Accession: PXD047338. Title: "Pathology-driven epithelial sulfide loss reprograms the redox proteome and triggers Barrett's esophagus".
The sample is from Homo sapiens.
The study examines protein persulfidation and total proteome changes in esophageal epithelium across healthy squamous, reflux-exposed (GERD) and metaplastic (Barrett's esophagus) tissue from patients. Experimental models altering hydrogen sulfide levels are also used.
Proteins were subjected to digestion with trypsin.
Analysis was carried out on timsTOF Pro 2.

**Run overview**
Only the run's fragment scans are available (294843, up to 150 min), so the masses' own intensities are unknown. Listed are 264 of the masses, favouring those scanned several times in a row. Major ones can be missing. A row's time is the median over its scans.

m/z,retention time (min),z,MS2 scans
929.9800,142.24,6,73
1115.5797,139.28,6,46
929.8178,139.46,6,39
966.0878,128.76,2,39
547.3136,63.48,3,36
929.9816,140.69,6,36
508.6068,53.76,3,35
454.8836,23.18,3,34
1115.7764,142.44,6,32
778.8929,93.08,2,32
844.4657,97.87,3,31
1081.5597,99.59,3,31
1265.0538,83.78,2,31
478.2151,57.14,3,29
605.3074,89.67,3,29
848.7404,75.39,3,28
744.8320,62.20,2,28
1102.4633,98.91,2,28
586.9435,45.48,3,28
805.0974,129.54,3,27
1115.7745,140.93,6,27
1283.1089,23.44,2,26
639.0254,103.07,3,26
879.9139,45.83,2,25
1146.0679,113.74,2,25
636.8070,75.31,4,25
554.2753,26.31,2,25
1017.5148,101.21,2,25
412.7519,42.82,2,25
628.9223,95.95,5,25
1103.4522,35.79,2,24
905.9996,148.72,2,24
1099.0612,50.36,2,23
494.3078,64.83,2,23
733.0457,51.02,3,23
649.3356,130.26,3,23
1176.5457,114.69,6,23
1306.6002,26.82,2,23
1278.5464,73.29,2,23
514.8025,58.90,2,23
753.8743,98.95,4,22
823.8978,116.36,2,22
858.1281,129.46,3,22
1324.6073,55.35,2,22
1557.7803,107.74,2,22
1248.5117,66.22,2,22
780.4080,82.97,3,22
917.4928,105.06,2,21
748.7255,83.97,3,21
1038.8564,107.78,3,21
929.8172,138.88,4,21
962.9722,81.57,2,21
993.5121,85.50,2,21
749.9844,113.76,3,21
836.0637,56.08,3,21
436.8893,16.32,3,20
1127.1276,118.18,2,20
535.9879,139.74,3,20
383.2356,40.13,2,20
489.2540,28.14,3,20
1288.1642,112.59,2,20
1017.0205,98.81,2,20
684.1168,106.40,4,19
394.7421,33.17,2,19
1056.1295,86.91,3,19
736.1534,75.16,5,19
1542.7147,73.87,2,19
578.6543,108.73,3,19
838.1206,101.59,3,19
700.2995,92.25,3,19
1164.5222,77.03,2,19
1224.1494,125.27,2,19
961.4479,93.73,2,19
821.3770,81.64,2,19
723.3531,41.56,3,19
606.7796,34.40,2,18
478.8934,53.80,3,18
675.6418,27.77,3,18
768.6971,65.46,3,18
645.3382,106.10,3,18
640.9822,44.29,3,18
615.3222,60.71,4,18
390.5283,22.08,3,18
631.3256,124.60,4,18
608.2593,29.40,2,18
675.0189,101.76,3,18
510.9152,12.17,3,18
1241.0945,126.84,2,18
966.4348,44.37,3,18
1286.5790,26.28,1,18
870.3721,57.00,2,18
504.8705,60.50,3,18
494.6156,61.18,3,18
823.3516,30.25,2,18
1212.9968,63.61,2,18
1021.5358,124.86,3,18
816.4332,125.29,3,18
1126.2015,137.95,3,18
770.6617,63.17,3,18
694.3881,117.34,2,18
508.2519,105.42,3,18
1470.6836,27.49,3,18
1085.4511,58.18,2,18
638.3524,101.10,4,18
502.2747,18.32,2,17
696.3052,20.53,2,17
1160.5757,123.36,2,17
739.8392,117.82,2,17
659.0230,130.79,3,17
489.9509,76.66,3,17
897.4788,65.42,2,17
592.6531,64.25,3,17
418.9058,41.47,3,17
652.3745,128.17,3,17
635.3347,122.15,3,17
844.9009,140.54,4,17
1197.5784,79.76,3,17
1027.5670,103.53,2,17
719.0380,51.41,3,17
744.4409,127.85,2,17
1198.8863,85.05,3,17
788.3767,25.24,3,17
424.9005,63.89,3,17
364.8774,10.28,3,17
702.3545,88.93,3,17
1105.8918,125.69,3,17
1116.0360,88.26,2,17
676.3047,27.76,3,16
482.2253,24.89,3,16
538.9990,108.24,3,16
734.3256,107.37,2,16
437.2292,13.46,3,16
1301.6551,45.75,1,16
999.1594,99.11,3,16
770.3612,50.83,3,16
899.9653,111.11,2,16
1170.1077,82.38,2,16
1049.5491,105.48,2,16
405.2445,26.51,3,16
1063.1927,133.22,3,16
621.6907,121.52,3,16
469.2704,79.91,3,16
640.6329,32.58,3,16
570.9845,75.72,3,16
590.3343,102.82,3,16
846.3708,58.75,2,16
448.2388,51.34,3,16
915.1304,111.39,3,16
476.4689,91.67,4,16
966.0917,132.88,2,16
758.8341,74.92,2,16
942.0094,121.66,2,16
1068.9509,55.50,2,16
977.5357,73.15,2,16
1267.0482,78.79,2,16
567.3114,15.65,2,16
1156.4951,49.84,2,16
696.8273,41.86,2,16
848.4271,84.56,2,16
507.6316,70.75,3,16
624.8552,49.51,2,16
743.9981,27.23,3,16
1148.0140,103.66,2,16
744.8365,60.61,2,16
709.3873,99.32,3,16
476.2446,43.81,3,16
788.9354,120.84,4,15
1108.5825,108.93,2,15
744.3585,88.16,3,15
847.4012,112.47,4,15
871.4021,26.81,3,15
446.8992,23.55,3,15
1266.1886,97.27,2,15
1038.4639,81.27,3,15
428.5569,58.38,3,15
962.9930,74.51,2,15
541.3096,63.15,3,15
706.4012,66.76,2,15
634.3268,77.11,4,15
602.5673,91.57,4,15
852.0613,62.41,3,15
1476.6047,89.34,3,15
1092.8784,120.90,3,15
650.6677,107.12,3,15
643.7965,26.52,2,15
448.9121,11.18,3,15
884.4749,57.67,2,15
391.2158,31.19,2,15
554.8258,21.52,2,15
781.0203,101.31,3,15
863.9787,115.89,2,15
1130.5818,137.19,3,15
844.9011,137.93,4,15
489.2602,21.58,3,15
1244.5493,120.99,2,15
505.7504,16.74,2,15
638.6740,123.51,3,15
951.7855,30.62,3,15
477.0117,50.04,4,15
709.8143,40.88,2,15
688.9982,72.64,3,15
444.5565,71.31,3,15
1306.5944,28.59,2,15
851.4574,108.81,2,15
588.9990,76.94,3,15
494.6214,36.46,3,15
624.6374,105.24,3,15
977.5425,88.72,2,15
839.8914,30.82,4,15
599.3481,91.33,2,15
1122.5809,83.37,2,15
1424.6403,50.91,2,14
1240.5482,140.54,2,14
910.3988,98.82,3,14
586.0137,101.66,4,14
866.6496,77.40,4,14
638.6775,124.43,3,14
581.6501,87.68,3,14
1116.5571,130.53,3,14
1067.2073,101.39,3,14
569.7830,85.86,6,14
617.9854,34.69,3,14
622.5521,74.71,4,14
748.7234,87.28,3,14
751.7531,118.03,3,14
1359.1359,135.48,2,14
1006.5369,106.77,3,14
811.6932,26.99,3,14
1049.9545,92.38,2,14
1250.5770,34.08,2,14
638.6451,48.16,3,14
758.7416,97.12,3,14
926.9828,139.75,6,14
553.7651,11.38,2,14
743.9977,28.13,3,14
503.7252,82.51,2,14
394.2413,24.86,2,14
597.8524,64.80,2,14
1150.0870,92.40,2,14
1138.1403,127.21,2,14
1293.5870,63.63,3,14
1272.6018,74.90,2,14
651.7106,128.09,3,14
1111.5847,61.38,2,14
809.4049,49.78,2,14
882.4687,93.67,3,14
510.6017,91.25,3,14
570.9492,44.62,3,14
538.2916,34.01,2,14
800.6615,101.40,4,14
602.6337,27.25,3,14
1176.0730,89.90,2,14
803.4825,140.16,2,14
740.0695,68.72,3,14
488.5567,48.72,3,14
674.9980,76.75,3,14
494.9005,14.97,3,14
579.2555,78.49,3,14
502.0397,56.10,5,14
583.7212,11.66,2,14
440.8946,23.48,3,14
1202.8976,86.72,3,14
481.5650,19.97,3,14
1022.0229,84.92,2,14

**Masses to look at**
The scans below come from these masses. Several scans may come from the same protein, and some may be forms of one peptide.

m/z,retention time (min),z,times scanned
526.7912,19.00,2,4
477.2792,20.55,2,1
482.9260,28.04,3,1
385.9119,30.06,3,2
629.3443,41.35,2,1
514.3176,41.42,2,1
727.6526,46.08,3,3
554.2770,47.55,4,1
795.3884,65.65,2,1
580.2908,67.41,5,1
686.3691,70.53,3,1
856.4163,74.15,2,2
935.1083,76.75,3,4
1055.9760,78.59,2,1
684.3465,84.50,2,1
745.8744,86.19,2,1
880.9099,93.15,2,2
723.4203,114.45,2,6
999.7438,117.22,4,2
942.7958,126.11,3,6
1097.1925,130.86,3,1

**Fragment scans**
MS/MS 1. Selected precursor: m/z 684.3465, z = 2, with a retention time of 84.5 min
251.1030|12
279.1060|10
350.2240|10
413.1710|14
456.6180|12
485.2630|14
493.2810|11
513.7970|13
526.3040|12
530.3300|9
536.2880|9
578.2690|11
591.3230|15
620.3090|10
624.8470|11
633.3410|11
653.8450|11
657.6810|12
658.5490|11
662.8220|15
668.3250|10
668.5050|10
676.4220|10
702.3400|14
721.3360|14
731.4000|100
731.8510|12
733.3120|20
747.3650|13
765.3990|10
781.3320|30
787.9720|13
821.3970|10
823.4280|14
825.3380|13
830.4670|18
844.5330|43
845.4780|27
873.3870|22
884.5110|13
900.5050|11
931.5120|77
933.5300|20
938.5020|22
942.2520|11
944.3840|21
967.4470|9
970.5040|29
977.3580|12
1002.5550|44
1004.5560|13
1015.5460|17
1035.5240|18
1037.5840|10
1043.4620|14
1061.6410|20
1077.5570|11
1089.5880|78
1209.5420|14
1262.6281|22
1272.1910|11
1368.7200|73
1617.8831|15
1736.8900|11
Ranked matches:
* DYSASINSLLER (confidence 90%)
Protein: Nesprin-2 (SYNE2, Q8WXH0)
Ion assignments:
| m/z | ion |
|---|---|
| 530.3300 | y4 |
| 731.4000 | y6 |
| 931.5120 | y8 |
| 1002.5550 | y9 |
| 1089.5880 | y10 |
| 536.2880 | y10-H2O++ |
| 733.3120 | b7-H2O |
| 251.1030 | a2 |

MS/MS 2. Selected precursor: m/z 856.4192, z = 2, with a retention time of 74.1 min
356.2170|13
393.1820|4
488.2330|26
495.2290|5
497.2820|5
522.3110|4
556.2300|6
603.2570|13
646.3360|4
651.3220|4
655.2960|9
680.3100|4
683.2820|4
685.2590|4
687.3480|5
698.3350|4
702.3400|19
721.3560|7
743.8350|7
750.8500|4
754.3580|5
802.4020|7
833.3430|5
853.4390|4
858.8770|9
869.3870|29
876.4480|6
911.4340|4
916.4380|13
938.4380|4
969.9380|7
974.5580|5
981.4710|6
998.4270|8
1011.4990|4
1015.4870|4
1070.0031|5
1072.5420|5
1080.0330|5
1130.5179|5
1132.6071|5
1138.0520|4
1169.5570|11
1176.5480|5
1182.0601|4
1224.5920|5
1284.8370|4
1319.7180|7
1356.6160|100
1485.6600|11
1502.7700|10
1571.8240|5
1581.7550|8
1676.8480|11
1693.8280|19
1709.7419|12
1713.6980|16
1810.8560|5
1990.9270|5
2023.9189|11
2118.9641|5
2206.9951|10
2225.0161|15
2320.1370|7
Ranked matches:
* LLEPEDVDVVDPDEK (confidence 99%)
Protein: Nesprin-2 (SYNE2, Q8WXH0)
Ion assignments:
| m/z | ion |
|---|---|
| 488.2330 | y4 |
| 603.2570 | y5 |
| 702.3400 | y6 |
| 916.4380 | y8 |
| 1015.4870 | y9 |
| 1130.5179 | y10 |
| 1356.6160 | y12 |
| 1485.6600 | y13 |
| 356.2170 | b3 |
| 911.4340 | b8 |
| 1224.5920 | b11 |
| 655.2960 | int. PEDVDV |

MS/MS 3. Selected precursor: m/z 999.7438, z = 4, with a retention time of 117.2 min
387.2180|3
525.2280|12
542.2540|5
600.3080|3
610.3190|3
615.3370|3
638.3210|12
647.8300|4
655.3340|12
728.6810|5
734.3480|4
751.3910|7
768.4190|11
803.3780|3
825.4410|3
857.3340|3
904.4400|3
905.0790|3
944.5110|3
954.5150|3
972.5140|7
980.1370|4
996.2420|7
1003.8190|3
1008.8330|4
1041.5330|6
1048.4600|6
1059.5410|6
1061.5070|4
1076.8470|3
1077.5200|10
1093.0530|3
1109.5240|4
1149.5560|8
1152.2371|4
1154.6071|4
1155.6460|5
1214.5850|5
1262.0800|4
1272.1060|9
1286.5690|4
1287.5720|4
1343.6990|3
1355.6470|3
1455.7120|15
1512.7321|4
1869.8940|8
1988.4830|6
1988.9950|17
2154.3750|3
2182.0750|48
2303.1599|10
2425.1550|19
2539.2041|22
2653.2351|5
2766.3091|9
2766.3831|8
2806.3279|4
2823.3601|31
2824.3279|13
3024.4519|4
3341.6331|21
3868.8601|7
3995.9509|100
Ranked matches:
* QGENLILGFSIGGGIDQDPSQNPFSEDKTDKGIYVTR (confidence 90%)
Protein: Tax1-binding protein 3 (TAX1BP3, O14907)
Ion assignments:
| m/z | ion |
|---|---|
| 2182.0750 | y19 |
| 2425.1550 | y21 |
| 2653.2351 | y23 |
| 1355.6470 | y24++ |
| 2824.3279 | y26 |
| 3024.4519 | y28 |
| 1512.7321 | y28++ |
| 1008.8330 | y28+++ |
| 1076.8470 | y30+++ |
| 3341.6331 | y31 |
| 1152.2371 | y32+++ |
| 542.2540 | b5 |
| 655.3340 | b6 |
| 768.4190 | b7 |
| 825.4410 | b8 |
| 972.5140 | b9 |
| 1059.5410 | b10 |
| 1343.6990 | b14 |
| 1262.0800 | y22-NH3++ |
| 2806.3279 | y26-H2O |
| 525.2280 | b5-NH3 |
| 638.3210 | b6-NH3 |
| 751.3910 | b7-NH3 |
| 954.5150 | b9-H2O |
| 1041.5330 | b10-H2O |
| 1154.6071 | b11-H2O |
| 944.5110 | a9 |
| 3995.9509 | p |

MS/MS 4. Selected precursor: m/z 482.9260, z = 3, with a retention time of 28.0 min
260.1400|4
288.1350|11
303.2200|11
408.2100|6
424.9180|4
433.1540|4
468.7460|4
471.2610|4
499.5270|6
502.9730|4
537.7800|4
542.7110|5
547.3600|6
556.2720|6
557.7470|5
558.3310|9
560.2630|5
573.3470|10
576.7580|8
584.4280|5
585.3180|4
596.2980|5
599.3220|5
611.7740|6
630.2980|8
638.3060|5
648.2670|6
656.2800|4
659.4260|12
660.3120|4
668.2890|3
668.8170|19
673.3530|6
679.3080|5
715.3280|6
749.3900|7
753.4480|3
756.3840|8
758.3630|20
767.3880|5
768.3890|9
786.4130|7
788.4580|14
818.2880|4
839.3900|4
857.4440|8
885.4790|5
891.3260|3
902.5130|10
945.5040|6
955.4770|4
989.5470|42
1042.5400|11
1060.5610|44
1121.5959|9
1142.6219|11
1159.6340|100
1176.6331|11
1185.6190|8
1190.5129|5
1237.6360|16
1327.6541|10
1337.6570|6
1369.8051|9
Ranked matches:
* TWVASNEIKDKR (confidence 99%)
Protein: CCR4-NOT transcription complex subunit 3 (CNOT3, O75175)
Ion assignments:
| m/z | ion |
|---|---|
| 659.4260 | y5 |
| 788.4580 | y6 |
| 902.5130 | y7 |
| 989.5470 | y8 |
| 1060.5610 | y9 |
| 1159.6340 | y10 |
| 673.3530 | y11++ |
| 288.1350 | b2 |
| 885.4790 | y7-NH3 |
| 1142.6219 | y10-NH3 |
| 260.1400 | a2 |

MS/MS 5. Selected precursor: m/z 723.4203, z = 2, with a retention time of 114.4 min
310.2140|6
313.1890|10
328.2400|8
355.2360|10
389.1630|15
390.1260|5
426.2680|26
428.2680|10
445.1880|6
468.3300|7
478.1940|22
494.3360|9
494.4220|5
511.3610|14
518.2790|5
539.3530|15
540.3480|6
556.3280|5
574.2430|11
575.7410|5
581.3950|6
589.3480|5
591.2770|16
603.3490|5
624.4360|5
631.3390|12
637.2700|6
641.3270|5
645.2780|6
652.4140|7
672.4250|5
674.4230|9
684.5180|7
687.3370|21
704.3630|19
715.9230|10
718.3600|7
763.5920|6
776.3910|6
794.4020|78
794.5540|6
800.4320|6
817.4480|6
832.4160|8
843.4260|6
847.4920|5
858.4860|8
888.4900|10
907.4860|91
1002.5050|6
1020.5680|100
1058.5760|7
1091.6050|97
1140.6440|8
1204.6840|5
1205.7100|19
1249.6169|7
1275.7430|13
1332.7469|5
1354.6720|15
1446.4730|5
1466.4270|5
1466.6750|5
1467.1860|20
Ranked matches:
* LGALALIYNEALKG (confidence 99%)
Protein: Protein S100-A6 (S100A6, P06703)
Ion assignments:
| m/z | ion |
|---|---|
| 631.3390 | y6 |
| 794.4020 | y7 |
| 907.4860 | y8 |
| 1020.5680 | y9 |
| 1091.6050 | y10 |
| 1204.6840 | y11 |
| 1332.7469 | y13 |
| 355.2360 | b4 |
| 426.2680 | b5 |
| 539.3530 | b6 |
| 1058.5760 | b10 |
| 776.3910 | y7-H2O |
| 511.3610 | a6 |
| 478.1940 | int. YNEA |

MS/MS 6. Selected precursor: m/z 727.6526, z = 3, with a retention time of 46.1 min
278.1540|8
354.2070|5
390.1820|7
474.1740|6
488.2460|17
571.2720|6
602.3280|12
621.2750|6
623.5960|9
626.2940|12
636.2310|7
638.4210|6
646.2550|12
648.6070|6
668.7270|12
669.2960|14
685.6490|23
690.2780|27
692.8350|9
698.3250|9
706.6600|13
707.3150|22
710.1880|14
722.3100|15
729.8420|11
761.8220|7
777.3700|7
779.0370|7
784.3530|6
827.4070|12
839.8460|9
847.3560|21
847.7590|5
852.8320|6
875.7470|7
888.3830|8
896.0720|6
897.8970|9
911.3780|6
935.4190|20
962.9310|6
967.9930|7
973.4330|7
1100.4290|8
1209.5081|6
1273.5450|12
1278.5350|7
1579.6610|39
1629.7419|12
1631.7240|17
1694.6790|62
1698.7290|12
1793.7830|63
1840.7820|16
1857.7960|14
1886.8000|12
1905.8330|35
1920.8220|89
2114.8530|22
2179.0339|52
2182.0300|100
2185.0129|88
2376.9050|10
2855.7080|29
Ranked matches: none found

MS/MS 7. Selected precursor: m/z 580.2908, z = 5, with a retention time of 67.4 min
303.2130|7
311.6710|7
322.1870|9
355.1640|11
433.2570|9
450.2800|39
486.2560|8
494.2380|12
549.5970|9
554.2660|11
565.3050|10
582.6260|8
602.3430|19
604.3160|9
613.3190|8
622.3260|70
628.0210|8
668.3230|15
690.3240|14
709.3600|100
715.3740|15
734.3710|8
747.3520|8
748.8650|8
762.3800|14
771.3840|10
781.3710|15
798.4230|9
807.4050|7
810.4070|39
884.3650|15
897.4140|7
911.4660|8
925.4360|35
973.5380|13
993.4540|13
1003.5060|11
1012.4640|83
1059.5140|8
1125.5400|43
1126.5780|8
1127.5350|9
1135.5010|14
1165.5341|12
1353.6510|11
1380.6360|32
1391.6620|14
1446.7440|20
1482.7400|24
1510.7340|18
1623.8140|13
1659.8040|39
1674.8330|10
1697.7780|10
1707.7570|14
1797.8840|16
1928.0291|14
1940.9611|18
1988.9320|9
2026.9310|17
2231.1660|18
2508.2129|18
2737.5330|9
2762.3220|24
Ranked matches: unknown

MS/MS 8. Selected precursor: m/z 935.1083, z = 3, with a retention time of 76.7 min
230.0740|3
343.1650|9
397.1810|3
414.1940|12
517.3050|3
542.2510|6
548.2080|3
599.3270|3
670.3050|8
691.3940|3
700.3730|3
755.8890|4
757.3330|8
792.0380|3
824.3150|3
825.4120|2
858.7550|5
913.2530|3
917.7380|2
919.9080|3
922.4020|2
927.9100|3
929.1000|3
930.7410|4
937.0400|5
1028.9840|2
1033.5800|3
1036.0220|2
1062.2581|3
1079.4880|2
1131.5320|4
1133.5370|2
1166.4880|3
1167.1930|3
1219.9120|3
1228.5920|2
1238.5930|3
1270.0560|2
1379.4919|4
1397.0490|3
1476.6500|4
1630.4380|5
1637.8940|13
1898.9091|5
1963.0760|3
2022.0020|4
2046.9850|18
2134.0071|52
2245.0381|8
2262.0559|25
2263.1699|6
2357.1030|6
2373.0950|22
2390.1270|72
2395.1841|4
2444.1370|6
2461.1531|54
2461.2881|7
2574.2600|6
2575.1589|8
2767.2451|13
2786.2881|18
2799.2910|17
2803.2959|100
Ranked matches:
* DNLAQQSFNM(+15.99)EQANYTIQSLKDTK (confidence 90%)
Protein: Charged multivesicular body protein 5 (CHMP5, Q9NZZ3)
Ion assignments:
| m/z | ion |
|---|---|
| 691.3940 | y6 |
| 1033.5800 | y9 |
| 517.3050 | y9++ |
| 2046.9850 | y17 |
| 2134.0071 | y18 |
| 2262.0559 | y19 |
| 1131.5320 | y19++ |
| 2390.1270 | y20 |
| 2461.1531 | y21 |
| 2574.2600 | y22 |
| 858.7550 | y22+++ |
| 230.0740 | b2 |
| 343.1650 | b3 |
| 414.1940 | b4 |
| 542.2510 | b5 |
| 670.3050 | b6 |
| 757.3330 | b7 |
| 2245.0381 | y19-NH3 |
| 2373.0950 | y20-NH3 |
| 2444.1370 | y21-NH3 |
| 1270.0560 | b22-NH3++ |
| 929.1000 | p-H2O+++ |
| 2803.2959 | p |

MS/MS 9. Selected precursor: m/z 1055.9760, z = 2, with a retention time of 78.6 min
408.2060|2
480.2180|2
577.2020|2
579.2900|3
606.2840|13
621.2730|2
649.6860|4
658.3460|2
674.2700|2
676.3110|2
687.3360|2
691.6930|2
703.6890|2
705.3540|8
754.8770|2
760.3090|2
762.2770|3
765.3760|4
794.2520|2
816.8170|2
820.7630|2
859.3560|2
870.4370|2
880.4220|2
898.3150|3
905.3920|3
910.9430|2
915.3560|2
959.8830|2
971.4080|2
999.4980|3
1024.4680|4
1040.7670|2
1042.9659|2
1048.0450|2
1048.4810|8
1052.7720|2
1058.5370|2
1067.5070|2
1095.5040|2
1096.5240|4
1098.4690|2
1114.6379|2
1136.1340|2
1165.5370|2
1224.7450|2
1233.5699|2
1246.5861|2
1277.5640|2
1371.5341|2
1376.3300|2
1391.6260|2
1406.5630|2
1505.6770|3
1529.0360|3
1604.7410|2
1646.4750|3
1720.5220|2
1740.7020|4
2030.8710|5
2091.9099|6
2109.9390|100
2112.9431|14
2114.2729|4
Ranked matches:
* YSQQVVEYDEFTTLM(+15.99)NK (confidence 90%)
Protein: Nesprin-2 (SYNE2, Q8WXH0)
Ion assignments:
| m/z | ion |
|---|---|
| 870.4370 | y7 |
| 1277.5640 | y10 |
| 1505.6770 | y12 |
| 1604.7410 | y13 |
| 606.2840 | b5 |
| 705.3540 | b6 |
| 687.3360 | b6-H2O |

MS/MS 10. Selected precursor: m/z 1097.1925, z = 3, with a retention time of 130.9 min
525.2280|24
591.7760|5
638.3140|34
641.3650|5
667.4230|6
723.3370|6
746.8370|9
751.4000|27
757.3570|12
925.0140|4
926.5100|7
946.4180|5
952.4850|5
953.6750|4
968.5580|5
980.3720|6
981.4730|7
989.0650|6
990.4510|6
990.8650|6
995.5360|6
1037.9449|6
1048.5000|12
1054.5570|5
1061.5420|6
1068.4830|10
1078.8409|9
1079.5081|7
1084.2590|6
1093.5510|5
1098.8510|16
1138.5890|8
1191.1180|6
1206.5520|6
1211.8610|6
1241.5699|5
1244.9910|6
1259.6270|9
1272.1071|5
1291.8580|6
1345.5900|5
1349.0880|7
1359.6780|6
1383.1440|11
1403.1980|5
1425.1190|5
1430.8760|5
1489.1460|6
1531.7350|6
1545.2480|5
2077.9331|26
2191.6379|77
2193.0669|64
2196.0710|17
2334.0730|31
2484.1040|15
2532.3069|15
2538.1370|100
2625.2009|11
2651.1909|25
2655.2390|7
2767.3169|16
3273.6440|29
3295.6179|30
Ranked matches:
* (-17.03)-QGENLILGFSIGGGIDQDPSQNPFSEDKTDK (confidence 60%)
Protein: Tax1-binding protein 3 (TAX1BP3, O14907), if the peptide is right
Ion assignments:
| m/z | ion |
|---|---|
| 746.8370 | y13++ |
| 2077.9331 | y19 |
| 1241.5699 | y23++ |
| 1383.1440 | y26++ |
| 525.2280 | b5 |
| 638.3140 | b6 |
| 751.4000 | b7 |
| 1048.5000 | y9-H2O |
| 1138.5890 | b11-NH3 |
| 2538.1370 | b25-NH3 |

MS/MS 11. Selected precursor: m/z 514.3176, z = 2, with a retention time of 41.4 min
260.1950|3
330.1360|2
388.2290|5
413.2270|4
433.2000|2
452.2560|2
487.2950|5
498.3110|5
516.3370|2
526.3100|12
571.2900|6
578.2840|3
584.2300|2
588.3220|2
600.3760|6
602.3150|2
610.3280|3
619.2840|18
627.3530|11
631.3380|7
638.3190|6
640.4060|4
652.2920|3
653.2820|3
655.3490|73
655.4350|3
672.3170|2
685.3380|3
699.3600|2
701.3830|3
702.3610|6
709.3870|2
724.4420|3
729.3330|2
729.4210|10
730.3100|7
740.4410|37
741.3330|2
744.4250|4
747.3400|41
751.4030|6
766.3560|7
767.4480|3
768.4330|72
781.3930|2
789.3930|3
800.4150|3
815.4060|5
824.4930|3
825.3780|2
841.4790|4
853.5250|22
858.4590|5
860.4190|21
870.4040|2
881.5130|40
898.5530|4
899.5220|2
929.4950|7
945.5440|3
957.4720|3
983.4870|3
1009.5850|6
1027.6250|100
Ranked matches:
* RQGALELIK (confidence 95%)
Protein: Complement C3 (C3, P01024)
Ion assignments:
| m/z | ion |
|---|---|
| 260.1950 | y2 |
| 413.2270 | b4 |
| 526.3100 | b5 |
| 655.3490 | b6 |
| 768.4330 | b7 |
| 881.5130 | b8 |
| 853.5250 | y8-H2O |
| 638.3190 | b6-NH3 |
| 751.4030 | b7-NH3 |
| 498.3110 | a5 |
| 627.3530 | a6 |
| 740.4410 | a7 |
| 1027.6250 | p |
Further peaks fit a co-eluting peptide: VAEELVAAAR [z=2] - y4 388.2290, y5 487.2950, y6 600.3760, y7 729.4210, y8 858.4590, y9 929.4950

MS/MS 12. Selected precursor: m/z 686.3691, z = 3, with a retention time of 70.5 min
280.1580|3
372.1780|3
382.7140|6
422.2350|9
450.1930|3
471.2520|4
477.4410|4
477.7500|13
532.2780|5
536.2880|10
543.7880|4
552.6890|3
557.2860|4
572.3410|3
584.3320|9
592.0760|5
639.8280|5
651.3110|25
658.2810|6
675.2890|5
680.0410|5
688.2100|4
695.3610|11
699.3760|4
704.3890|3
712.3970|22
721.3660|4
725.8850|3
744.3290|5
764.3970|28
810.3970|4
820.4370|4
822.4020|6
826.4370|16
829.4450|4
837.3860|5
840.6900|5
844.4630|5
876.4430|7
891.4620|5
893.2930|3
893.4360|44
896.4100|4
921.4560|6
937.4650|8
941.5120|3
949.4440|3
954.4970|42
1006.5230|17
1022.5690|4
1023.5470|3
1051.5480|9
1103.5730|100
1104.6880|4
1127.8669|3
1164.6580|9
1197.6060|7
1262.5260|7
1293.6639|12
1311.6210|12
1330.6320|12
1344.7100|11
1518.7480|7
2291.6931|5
Ranked matches:
* KVNELQNQPLELDTM(+15.99)LR (confidence 90%)
Protein: Nesprin-2 (SYNE2, Q8WXH0)
Ion assignments:
| m/z | ion |
|---|---|
| 536.2880 | y4 |
| 651.3110 | y5 |
| 764.3970 | y6 |
| 893.4360 | y7 |
| 1006.5230 | y8 |
| 1103.5730 | y9 |
| 471.2520 | b4 |
| 584.3320 | b5 |
| 712.3970 | b6 |
| 826.4370 | b7 |
| 954.4970 | b8 |
| 477.7500 | b8++ |
| 1051.5480 | b9 |
| 1293.6639 | b11 |
| 695.3610 | b6-NH3 |
| 937.4650 | b8-NH3 |
| 876.4430 | b15-H2O++ |

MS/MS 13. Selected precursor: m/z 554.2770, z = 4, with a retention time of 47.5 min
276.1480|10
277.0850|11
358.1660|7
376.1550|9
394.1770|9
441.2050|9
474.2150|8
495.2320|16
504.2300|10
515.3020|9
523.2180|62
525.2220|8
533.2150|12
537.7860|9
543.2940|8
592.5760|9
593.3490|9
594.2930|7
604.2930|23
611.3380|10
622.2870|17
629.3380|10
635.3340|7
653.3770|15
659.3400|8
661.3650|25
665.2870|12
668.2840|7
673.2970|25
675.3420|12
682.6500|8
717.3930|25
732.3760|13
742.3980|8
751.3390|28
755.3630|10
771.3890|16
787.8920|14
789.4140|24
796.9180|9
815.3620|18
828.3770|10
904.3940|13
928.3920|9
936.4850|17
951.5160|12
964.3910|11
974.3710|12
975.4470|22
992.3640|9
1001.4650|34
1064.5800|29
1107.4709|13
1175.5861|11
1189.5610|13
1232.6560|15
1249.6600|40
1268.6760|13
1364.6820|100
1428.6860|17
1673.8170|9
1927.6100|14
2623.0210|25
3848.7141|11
Ranked matches:
* FVM(+15.99)EVEVDGQKFQGAGSNKK (confidence 99%)
Protein: Interleukin enhancer-binding factor 3 (ILF3, Q12906)
Ion assignments:
| m/z | ion |
|---|---|
| 661.3650 | y7 |
| 789.4140 | y8 |
| 936.4850 | y9 |
| 1064.5800 | y10 |
| 1249.6600 | y12 |
| 1364.6820 | y13 |
| 732.3760 | y14++ |
| 394.1770 | b3 |
| 523.2180 | b4 |
| 622.2870 | b5 |
| 751.3390 | b6 |
| 787.8920 | y15-H2O++ |
| 594.2930 | a5 |
| 277.0850 | int. M(+15.99)E |

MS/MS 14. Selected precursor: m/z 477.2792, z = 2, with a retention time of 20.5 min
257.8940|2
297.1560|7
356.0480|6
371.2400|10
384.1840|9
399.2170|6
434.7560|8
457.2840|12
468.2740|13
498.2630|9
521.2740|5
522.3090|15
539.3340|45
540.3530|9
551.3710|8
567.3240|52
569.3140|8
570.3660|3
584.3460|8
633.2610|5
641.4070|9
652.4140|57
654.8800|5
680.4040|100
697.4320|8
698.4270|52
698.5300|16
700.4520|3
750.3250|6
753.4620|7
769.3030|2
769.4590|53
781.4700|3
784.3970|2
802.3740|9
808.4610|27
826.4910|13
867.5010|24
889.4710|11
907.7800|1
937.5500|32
Ranked matches:
* SPAGALKPGR (confidence 99%)
Protein: Tetratricopeptide repeat protein 9A (TTC9, Q92623)
Ion assignments:
| m/z | ion |
|---|---|
| 457.2840 | y4 |
| 570.3660 | y5 |
| 641.4070 | y6 |
| 698.4270 | y7 |
| 769.4590 | y8 |
| 384.1840 | b5 |
| 468.2740 | p-H2O++ |

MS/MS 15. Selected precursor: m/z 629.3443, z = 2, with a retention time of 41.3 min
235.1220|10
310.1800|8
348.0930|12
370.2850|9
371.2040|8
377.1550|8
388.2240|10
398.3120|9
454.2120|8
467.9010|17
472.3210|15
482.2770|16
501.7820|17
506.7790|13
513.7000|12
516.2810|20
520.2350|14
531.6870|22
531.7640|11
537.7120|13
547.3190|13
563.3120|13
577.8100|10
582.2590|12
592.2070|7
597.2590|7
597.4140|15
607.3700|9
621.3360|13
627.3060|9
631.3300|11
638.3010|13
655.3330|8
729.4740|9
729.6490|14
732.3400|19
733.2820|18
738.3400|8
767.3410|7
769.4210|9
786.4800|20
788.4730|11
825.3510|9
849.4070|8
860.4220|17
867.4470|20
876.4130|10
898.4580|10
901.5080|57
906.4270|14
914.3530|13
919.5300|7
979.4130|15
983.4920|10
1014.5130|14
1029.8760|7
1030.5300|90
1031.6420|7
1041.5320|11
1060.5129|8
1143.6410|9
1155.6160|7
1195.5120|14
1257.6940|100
Ranked matches:
* NLEDGINNLKK (confidence 90%)
Protein: Nesprin-2 (SYNE2, Q8WXH0)
Ion assignments:
| m/z | ion |
|---|---|
| 729.4740 | y6 |
| 786.4800 | y7 |
| 901.5080 | y8 |
| 1143.6410 | y10 |
| 983.4920 | b9 |
| 370.2850 | y3-H2O |
| 506.7790 | y9-H2O++ |
| 563.3120 | y10-H2O++ |
| 738.3400 | b7-H2O |

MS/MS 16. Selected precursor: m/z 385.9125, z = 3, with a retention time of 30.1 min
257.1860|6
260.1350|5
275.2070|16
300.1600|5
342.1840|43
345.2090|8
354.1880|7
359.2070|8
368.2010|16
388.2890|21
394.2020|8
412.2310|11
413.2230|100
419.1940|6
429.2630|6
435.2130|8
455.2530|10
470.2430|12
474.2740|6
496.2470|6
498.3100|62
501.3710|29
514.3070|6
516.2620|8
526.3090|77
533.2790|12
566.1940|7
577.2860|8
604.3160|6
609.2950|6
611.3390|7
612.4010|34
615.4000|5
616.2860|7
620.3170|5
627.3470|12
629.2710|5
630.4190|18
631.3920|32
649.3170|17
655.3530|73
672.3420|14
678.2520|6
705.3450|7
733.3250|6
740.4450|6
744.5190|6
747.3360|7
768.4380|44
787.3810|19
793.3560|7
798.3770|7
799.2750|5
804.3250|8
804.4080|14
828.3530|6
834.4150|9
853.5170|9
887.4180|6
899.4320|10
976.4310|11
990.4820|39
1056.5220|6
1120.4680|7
Against scan 11, this peptide measures about 128.10 Da heavier. Recurring here: that scan's b4, b5, b6 and b7. Shifted by that mass: that scan's y2 to 388.2890 (y3 here).
Ranked matches:
* RQGALELIKK (confidence 99%)
Protein: Complement C3 (C3, P01024)
Ion assignments:
| m/z | ion |
|---|---|
| 275.2070 | y2 |
| 388.2890 | y3 |
| 501.3710 | y4 |
| 630.4190 | y5 |
| 342.1840 | b3 |
| 413.2230 | b4 |
| 526.3090 | b5 |
| 655.3530 | b6 |
| 768.4380 | b7 |
| 612.4010 | y5-H2O |
| 498.3100 | a5 |

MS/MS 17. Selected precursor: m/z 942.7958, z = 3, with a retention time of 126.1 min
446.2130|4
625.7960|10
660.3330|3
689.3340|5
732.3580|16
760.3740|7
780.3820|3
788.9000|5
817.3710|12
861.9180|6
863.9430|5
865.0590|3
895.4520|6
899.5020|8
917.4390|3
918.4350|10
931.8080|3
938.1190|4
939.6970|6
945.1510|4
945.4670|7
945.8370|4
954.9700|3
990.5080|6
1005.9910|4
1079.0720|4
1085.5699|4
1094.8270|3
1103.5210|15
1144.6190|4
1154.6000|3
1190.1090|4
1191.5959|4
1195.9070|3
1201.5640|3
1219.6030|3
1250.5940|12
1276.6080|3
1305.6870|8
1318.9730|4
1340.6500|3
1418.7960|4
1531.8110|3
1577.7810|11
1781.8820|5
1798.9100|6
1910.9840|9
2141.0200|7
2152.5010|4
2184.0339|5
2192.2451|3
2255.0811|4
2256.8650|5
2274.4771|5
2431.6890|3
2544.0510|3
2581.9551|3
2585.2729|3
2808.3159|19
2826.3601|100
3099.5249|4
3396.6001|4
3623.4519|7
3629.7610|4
Ranked matches:
* SGPFGQLFRPDNFIFGQTGAGNNWAK (confidence 90%)
Protein: Tubulin beta-6 chain (TUBB6, Q9BUF5)
Ion assignments:
| m/z | ion |
|---|---|
| 689.3340 | y6 |
| 760.3740 | y7 |
| 918.4350 | y9 |
| 1103.5210 | y11 |
| 1250.5940 | y12 |
| 625.7960 | y12++ |
| 1219.6030 | y22++ |
| 2585.2729 | y23 |
| 990.5080 | b9 |
| 732.3580 | b13++ |
| 788.9000 | b14++ |
| 954.9700 | b17++ |
| 1340.6500 | b25++ |
| 780.3820 | b14-NH3++ |
| 2826.3601 | p |

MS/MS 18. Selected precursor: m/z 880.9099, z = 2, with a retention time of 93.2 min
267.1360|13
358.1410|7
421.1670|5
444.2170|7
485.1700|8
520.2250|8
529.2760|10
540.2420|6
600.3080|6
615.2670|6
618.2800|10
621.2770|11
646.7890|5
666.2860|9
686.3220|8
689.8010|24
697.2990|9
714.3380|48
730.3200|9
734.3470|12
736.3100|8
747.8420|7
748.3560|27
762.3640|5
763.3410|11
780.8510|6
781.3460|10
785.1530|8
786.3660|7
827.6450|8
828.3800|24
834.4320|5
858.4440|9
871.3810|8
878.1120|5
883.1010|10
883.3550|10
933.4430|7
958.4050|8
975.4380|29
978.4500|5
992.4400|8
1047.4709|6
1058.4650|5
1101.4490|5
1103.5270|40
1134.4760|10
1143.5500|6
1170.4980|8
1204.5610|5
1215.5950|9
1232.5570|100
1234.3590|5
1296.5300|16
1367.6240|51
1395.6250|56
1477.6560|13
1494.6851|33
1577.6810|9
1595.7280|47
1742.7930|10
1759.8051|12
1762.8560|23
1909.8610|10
Ranked matches:
* NKDQEVNFQEYVTF (confidence 99%)
Protein: Protein S100-A6 (S100A6, P06703)
Ion assignments:
| m/z | ion |
|---|---|
| 267.1360 | y2 |
| 529.2760 | y4 |
| 786.3660 | y6 |
| 933.4430 | y7 |
| 1047.4709 | y8 |
| 615.2670 | b5 |
| 714.3380 | b6 |
| 828.3800 | b7 |
| 975.4380 | b8 |
| 1103.5270 | b9 |
| 1232.5570 | b10 |
| 1395.6250 | b11 |
| 1494.6851 | b12 |
| 747.8420 | b12++ |
| 1595.7280 | b13 |
| 689.8010 | b11-NH3++ |
| 1477.6560 | b12-NH3 |
| 1204.5610 | a10 |
| 1367.6240 | a11 |

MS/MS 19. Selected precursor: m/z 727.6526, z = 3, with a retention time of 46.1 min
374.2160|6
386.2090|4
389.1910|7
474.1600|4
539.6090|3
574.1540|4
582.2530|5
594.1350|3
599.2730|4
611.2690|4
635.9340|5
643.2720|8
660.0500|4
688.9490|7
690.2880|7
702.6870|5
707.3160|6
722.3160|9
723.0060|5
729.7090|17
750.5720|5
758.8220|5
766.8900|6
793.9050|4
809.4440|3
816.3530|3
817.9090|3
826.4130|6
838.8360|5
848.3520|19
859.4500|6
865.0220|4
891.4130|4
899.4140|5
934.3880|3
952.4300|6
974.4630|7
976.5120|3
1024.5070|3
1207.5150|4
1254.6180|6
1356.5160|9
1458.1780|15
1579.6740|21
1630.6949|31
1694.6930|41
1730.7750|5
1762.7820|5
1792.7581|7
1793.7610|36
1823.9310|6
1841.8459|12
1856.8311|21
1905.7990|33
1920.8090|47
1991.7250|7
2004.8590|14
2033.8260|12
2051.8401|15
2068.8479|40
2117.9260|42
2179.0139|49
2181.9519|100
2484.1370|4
Ranked matches: no peptide assigned

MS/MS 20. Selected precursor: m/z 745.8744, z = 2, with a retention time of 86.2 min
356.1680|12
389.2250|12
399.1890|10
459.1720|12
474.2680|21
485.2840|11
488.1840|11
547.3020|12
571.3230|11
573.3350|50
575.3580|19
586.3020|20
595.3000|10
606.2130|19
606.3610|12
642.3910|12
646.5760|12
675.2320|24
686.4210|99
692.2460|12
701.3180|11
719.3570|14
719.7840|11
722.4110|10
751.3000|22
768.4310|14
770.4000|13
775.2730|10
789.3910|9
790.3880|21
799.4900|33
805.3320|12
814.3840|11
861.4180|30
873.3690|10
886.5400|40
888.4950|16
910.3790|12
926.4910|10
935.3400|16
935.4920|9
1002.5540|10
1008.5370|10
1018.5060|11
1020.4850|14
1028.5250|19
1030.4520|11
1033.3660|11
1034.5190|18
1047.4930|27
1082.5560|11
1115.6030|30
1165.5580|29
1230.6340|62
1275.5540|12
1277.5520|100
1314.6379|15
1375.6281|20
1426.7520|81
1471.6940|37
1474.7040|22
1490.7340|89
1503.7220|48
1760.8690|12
Ranked matches:
* M(+15.99)LDNDSILVDAIR (confidence 99%)
Protein: CCR4-NOT transcription complex subunit 3 (CNOT3, O75175)
Ion assignments:
| m/z | ion |
|---|---|
| 474.2680 | y4 |
| 573.3350 | y5 |
| 686.4210 | y6 |
| 799.4900 | y7 |
| 886.5400 | y8 |
| 1115.6030 | y10 |
| 1230.6340 | y11 |
| 692.2460 | b6 |
| 805.3320 | b7 |
| 675.2320 | b6-NH3 |

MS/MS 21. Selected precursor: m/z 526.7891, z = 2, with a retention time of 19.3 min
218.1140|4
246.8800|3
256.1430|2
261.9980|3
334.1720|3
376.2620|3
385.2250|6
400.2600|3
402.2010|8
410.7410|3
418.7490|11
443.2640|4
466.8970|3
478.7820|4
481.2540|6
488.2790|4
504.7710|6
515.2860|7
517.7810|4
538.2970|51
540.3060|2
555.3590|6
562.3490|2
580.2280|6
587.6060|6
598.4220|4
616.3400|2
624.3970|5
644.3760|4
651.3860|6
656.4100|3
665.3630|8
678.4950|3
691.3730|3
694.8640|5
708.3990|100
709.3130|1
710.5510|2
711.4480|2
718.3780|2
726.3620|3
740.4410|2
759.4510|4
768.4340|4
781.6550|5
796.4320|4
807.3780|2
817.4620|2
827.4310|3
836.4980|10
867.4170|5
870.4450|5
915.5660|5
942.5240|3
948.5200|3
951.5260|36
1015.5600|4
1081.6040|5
Ranked matches:
* TDKGIYVTR (confidence 99%)
Protein: Tax1-binding protein 3 (TAX1BP3, O14907)
Ion assignments:
| m/z | ion |
|---|---|
| 538.2970 | y4 |
| 651.3860 | y5 |
| 708.3990 | y6 |
| 836.4980 | y7 |
| 418.7490 | y7++ |
| 951.5260 | y8 |
| 402.2010 | b4 |
| 515.2860 | b5 |
| 691.3730 | y6-NH3 |
| 517.7810 | p-H2O++ |

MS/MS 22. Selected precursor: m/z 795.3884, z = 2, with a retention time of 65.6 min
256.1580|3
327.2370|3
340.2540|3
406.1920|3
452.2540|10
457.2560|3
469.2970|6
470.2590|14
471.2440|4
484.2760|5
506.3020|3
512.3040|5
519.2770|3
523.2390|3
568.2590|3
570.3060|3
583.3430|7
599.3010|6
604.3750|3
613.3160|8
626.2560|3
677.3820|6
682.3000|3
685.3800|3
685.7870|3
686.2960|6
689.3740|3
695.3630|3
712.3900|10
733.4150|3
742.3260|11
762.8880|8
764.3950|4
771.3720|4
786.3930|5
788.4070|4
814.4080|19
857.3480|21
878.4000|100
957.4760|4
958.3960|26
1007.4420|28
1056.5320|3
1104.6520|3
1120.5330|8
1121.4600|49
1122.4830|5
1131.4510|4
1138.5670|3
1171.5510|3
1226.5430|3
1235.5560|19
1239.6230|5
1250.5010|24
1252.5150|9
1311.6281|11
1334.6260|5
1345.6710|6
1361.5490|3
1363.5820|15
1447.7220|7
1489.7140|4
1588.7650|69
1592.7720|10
Ranked matches:
* AALVDLEPGTM(+15.99)DSVR (confidence 30%)
* AALVDLEP(+15.99)GTMDSVR (confidence 10%)
The site of the modification is ambiguous.
Protein: Tubulin beta-6 chain (TUBB6, Q9BUF5), if the peptide is right
Ion assignments under the best match:
| m/z | ion |
|---|---|
| 878.4000 | y8 |
| 1007.4420 | y9 |
| 1120.5330 | y10 |
| 1235.5560 | y11 |
| 1334.6260 | y12 |
| 1447.7220 | y13 |
| 470.2590 | b5 |
| 583.3430 | b6 |
| 712.3900 | b7 |
| 814.4080 | y8-CH4SO |
| 1056.5320 | y10-CH4SO |
| 1171.5510 | y11-CH4SO |
| 452.2540 | b5-H2O |
| 786.3930 | p-H2O++ |

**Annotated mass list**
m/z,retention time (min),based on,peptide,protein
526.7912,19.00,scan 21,TDKGIYVTR,TAX1BP3
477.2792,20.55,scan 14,SPAGALKPGR,TTC9
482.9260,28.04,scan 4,TWVASNEIKDKR,CNOT3
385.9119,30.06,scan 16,RQGALELIKK,C3
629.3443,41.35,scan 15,NLEDGINNLKK,SYNE2
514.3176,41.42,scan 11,RQGALELIK,C3
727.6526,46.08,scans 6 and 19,unassigned,-
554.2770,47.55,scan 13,FVM(+15.99)EVEVDGQKFQGAGSNKK,ILF3
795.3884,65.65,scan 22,AALVDLEPGTM(+15.99)DSVR (only a guess),"TUBB6, if the peptide is right"
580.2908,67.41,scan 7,unassigned,-
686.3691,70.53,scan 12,KVNELQNQPLELDTM(+15.99)LR,SYNE2
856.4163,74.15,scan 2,LLEPEDVDVVDPDEK,SYNE2
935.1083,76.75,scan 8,DNLAQQSFNM(+15.99)EQANYTIQSLKDTK,CHMP5
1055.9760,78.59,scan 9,YSQQVVEYDEFTTLM(+15.99)NK,SYNE2
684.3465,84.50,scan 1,DYSASINSLLER,SYNE2
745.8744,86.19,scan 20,M(+15.99)LDNDSILVDAIR,CNOT3
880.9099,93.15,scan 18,NKDQEVNFQEYVTF,S100A6
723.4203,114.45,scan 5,LGALALIYNEALKG,S100A6
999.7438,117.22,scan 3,QGENLILGFSIGGGIDQDPSQNPFSEDKTDKGIYVTR,TAX1BP3
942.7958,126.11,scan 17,SGPFGQLFRPDNFIFGQTGAGNNWAK,TUBB6
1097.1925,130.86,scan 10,(-17.03)-QGENLILGFSIGGGIDQDPSQNPFSEDKTDK (uncertain),"TAX1BP3, if the peptide is right"

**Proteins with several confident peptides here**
- Scans 1, 2, 9, 12 and 15: 5 peptides of Nesprin-2 (SYNE2, Q8WXH0). These scans cover residues 258-272, 1107-1118, 2435-2451, 2618-2634 and 2701-2711 of its 6885 residues.
- Scans 3 and 21: 2 peptides of Tax1-binding protein 3 (TAX1BP3, O14907). These scans cover residues 23-59 of its 124 residues. Scan 10 may belong here too.
- Scans 4 and 20: 2 peptides of CCR4-NOT transcription complex subunit 3 (CNOT3, O75175). These scans cover residues 64-75 and 189-201 of its 753 residues.
- Scans 5 and 18: 2 peptides of Protein S100-A6 (S100A6, P06703). These scans cover residues 63-90 of its 90 residues.
- Scans 11 and 16: 2 peptides of Complement C3 (C3, P01024). These scans cover residues 1042-1051 of its 1663 residues.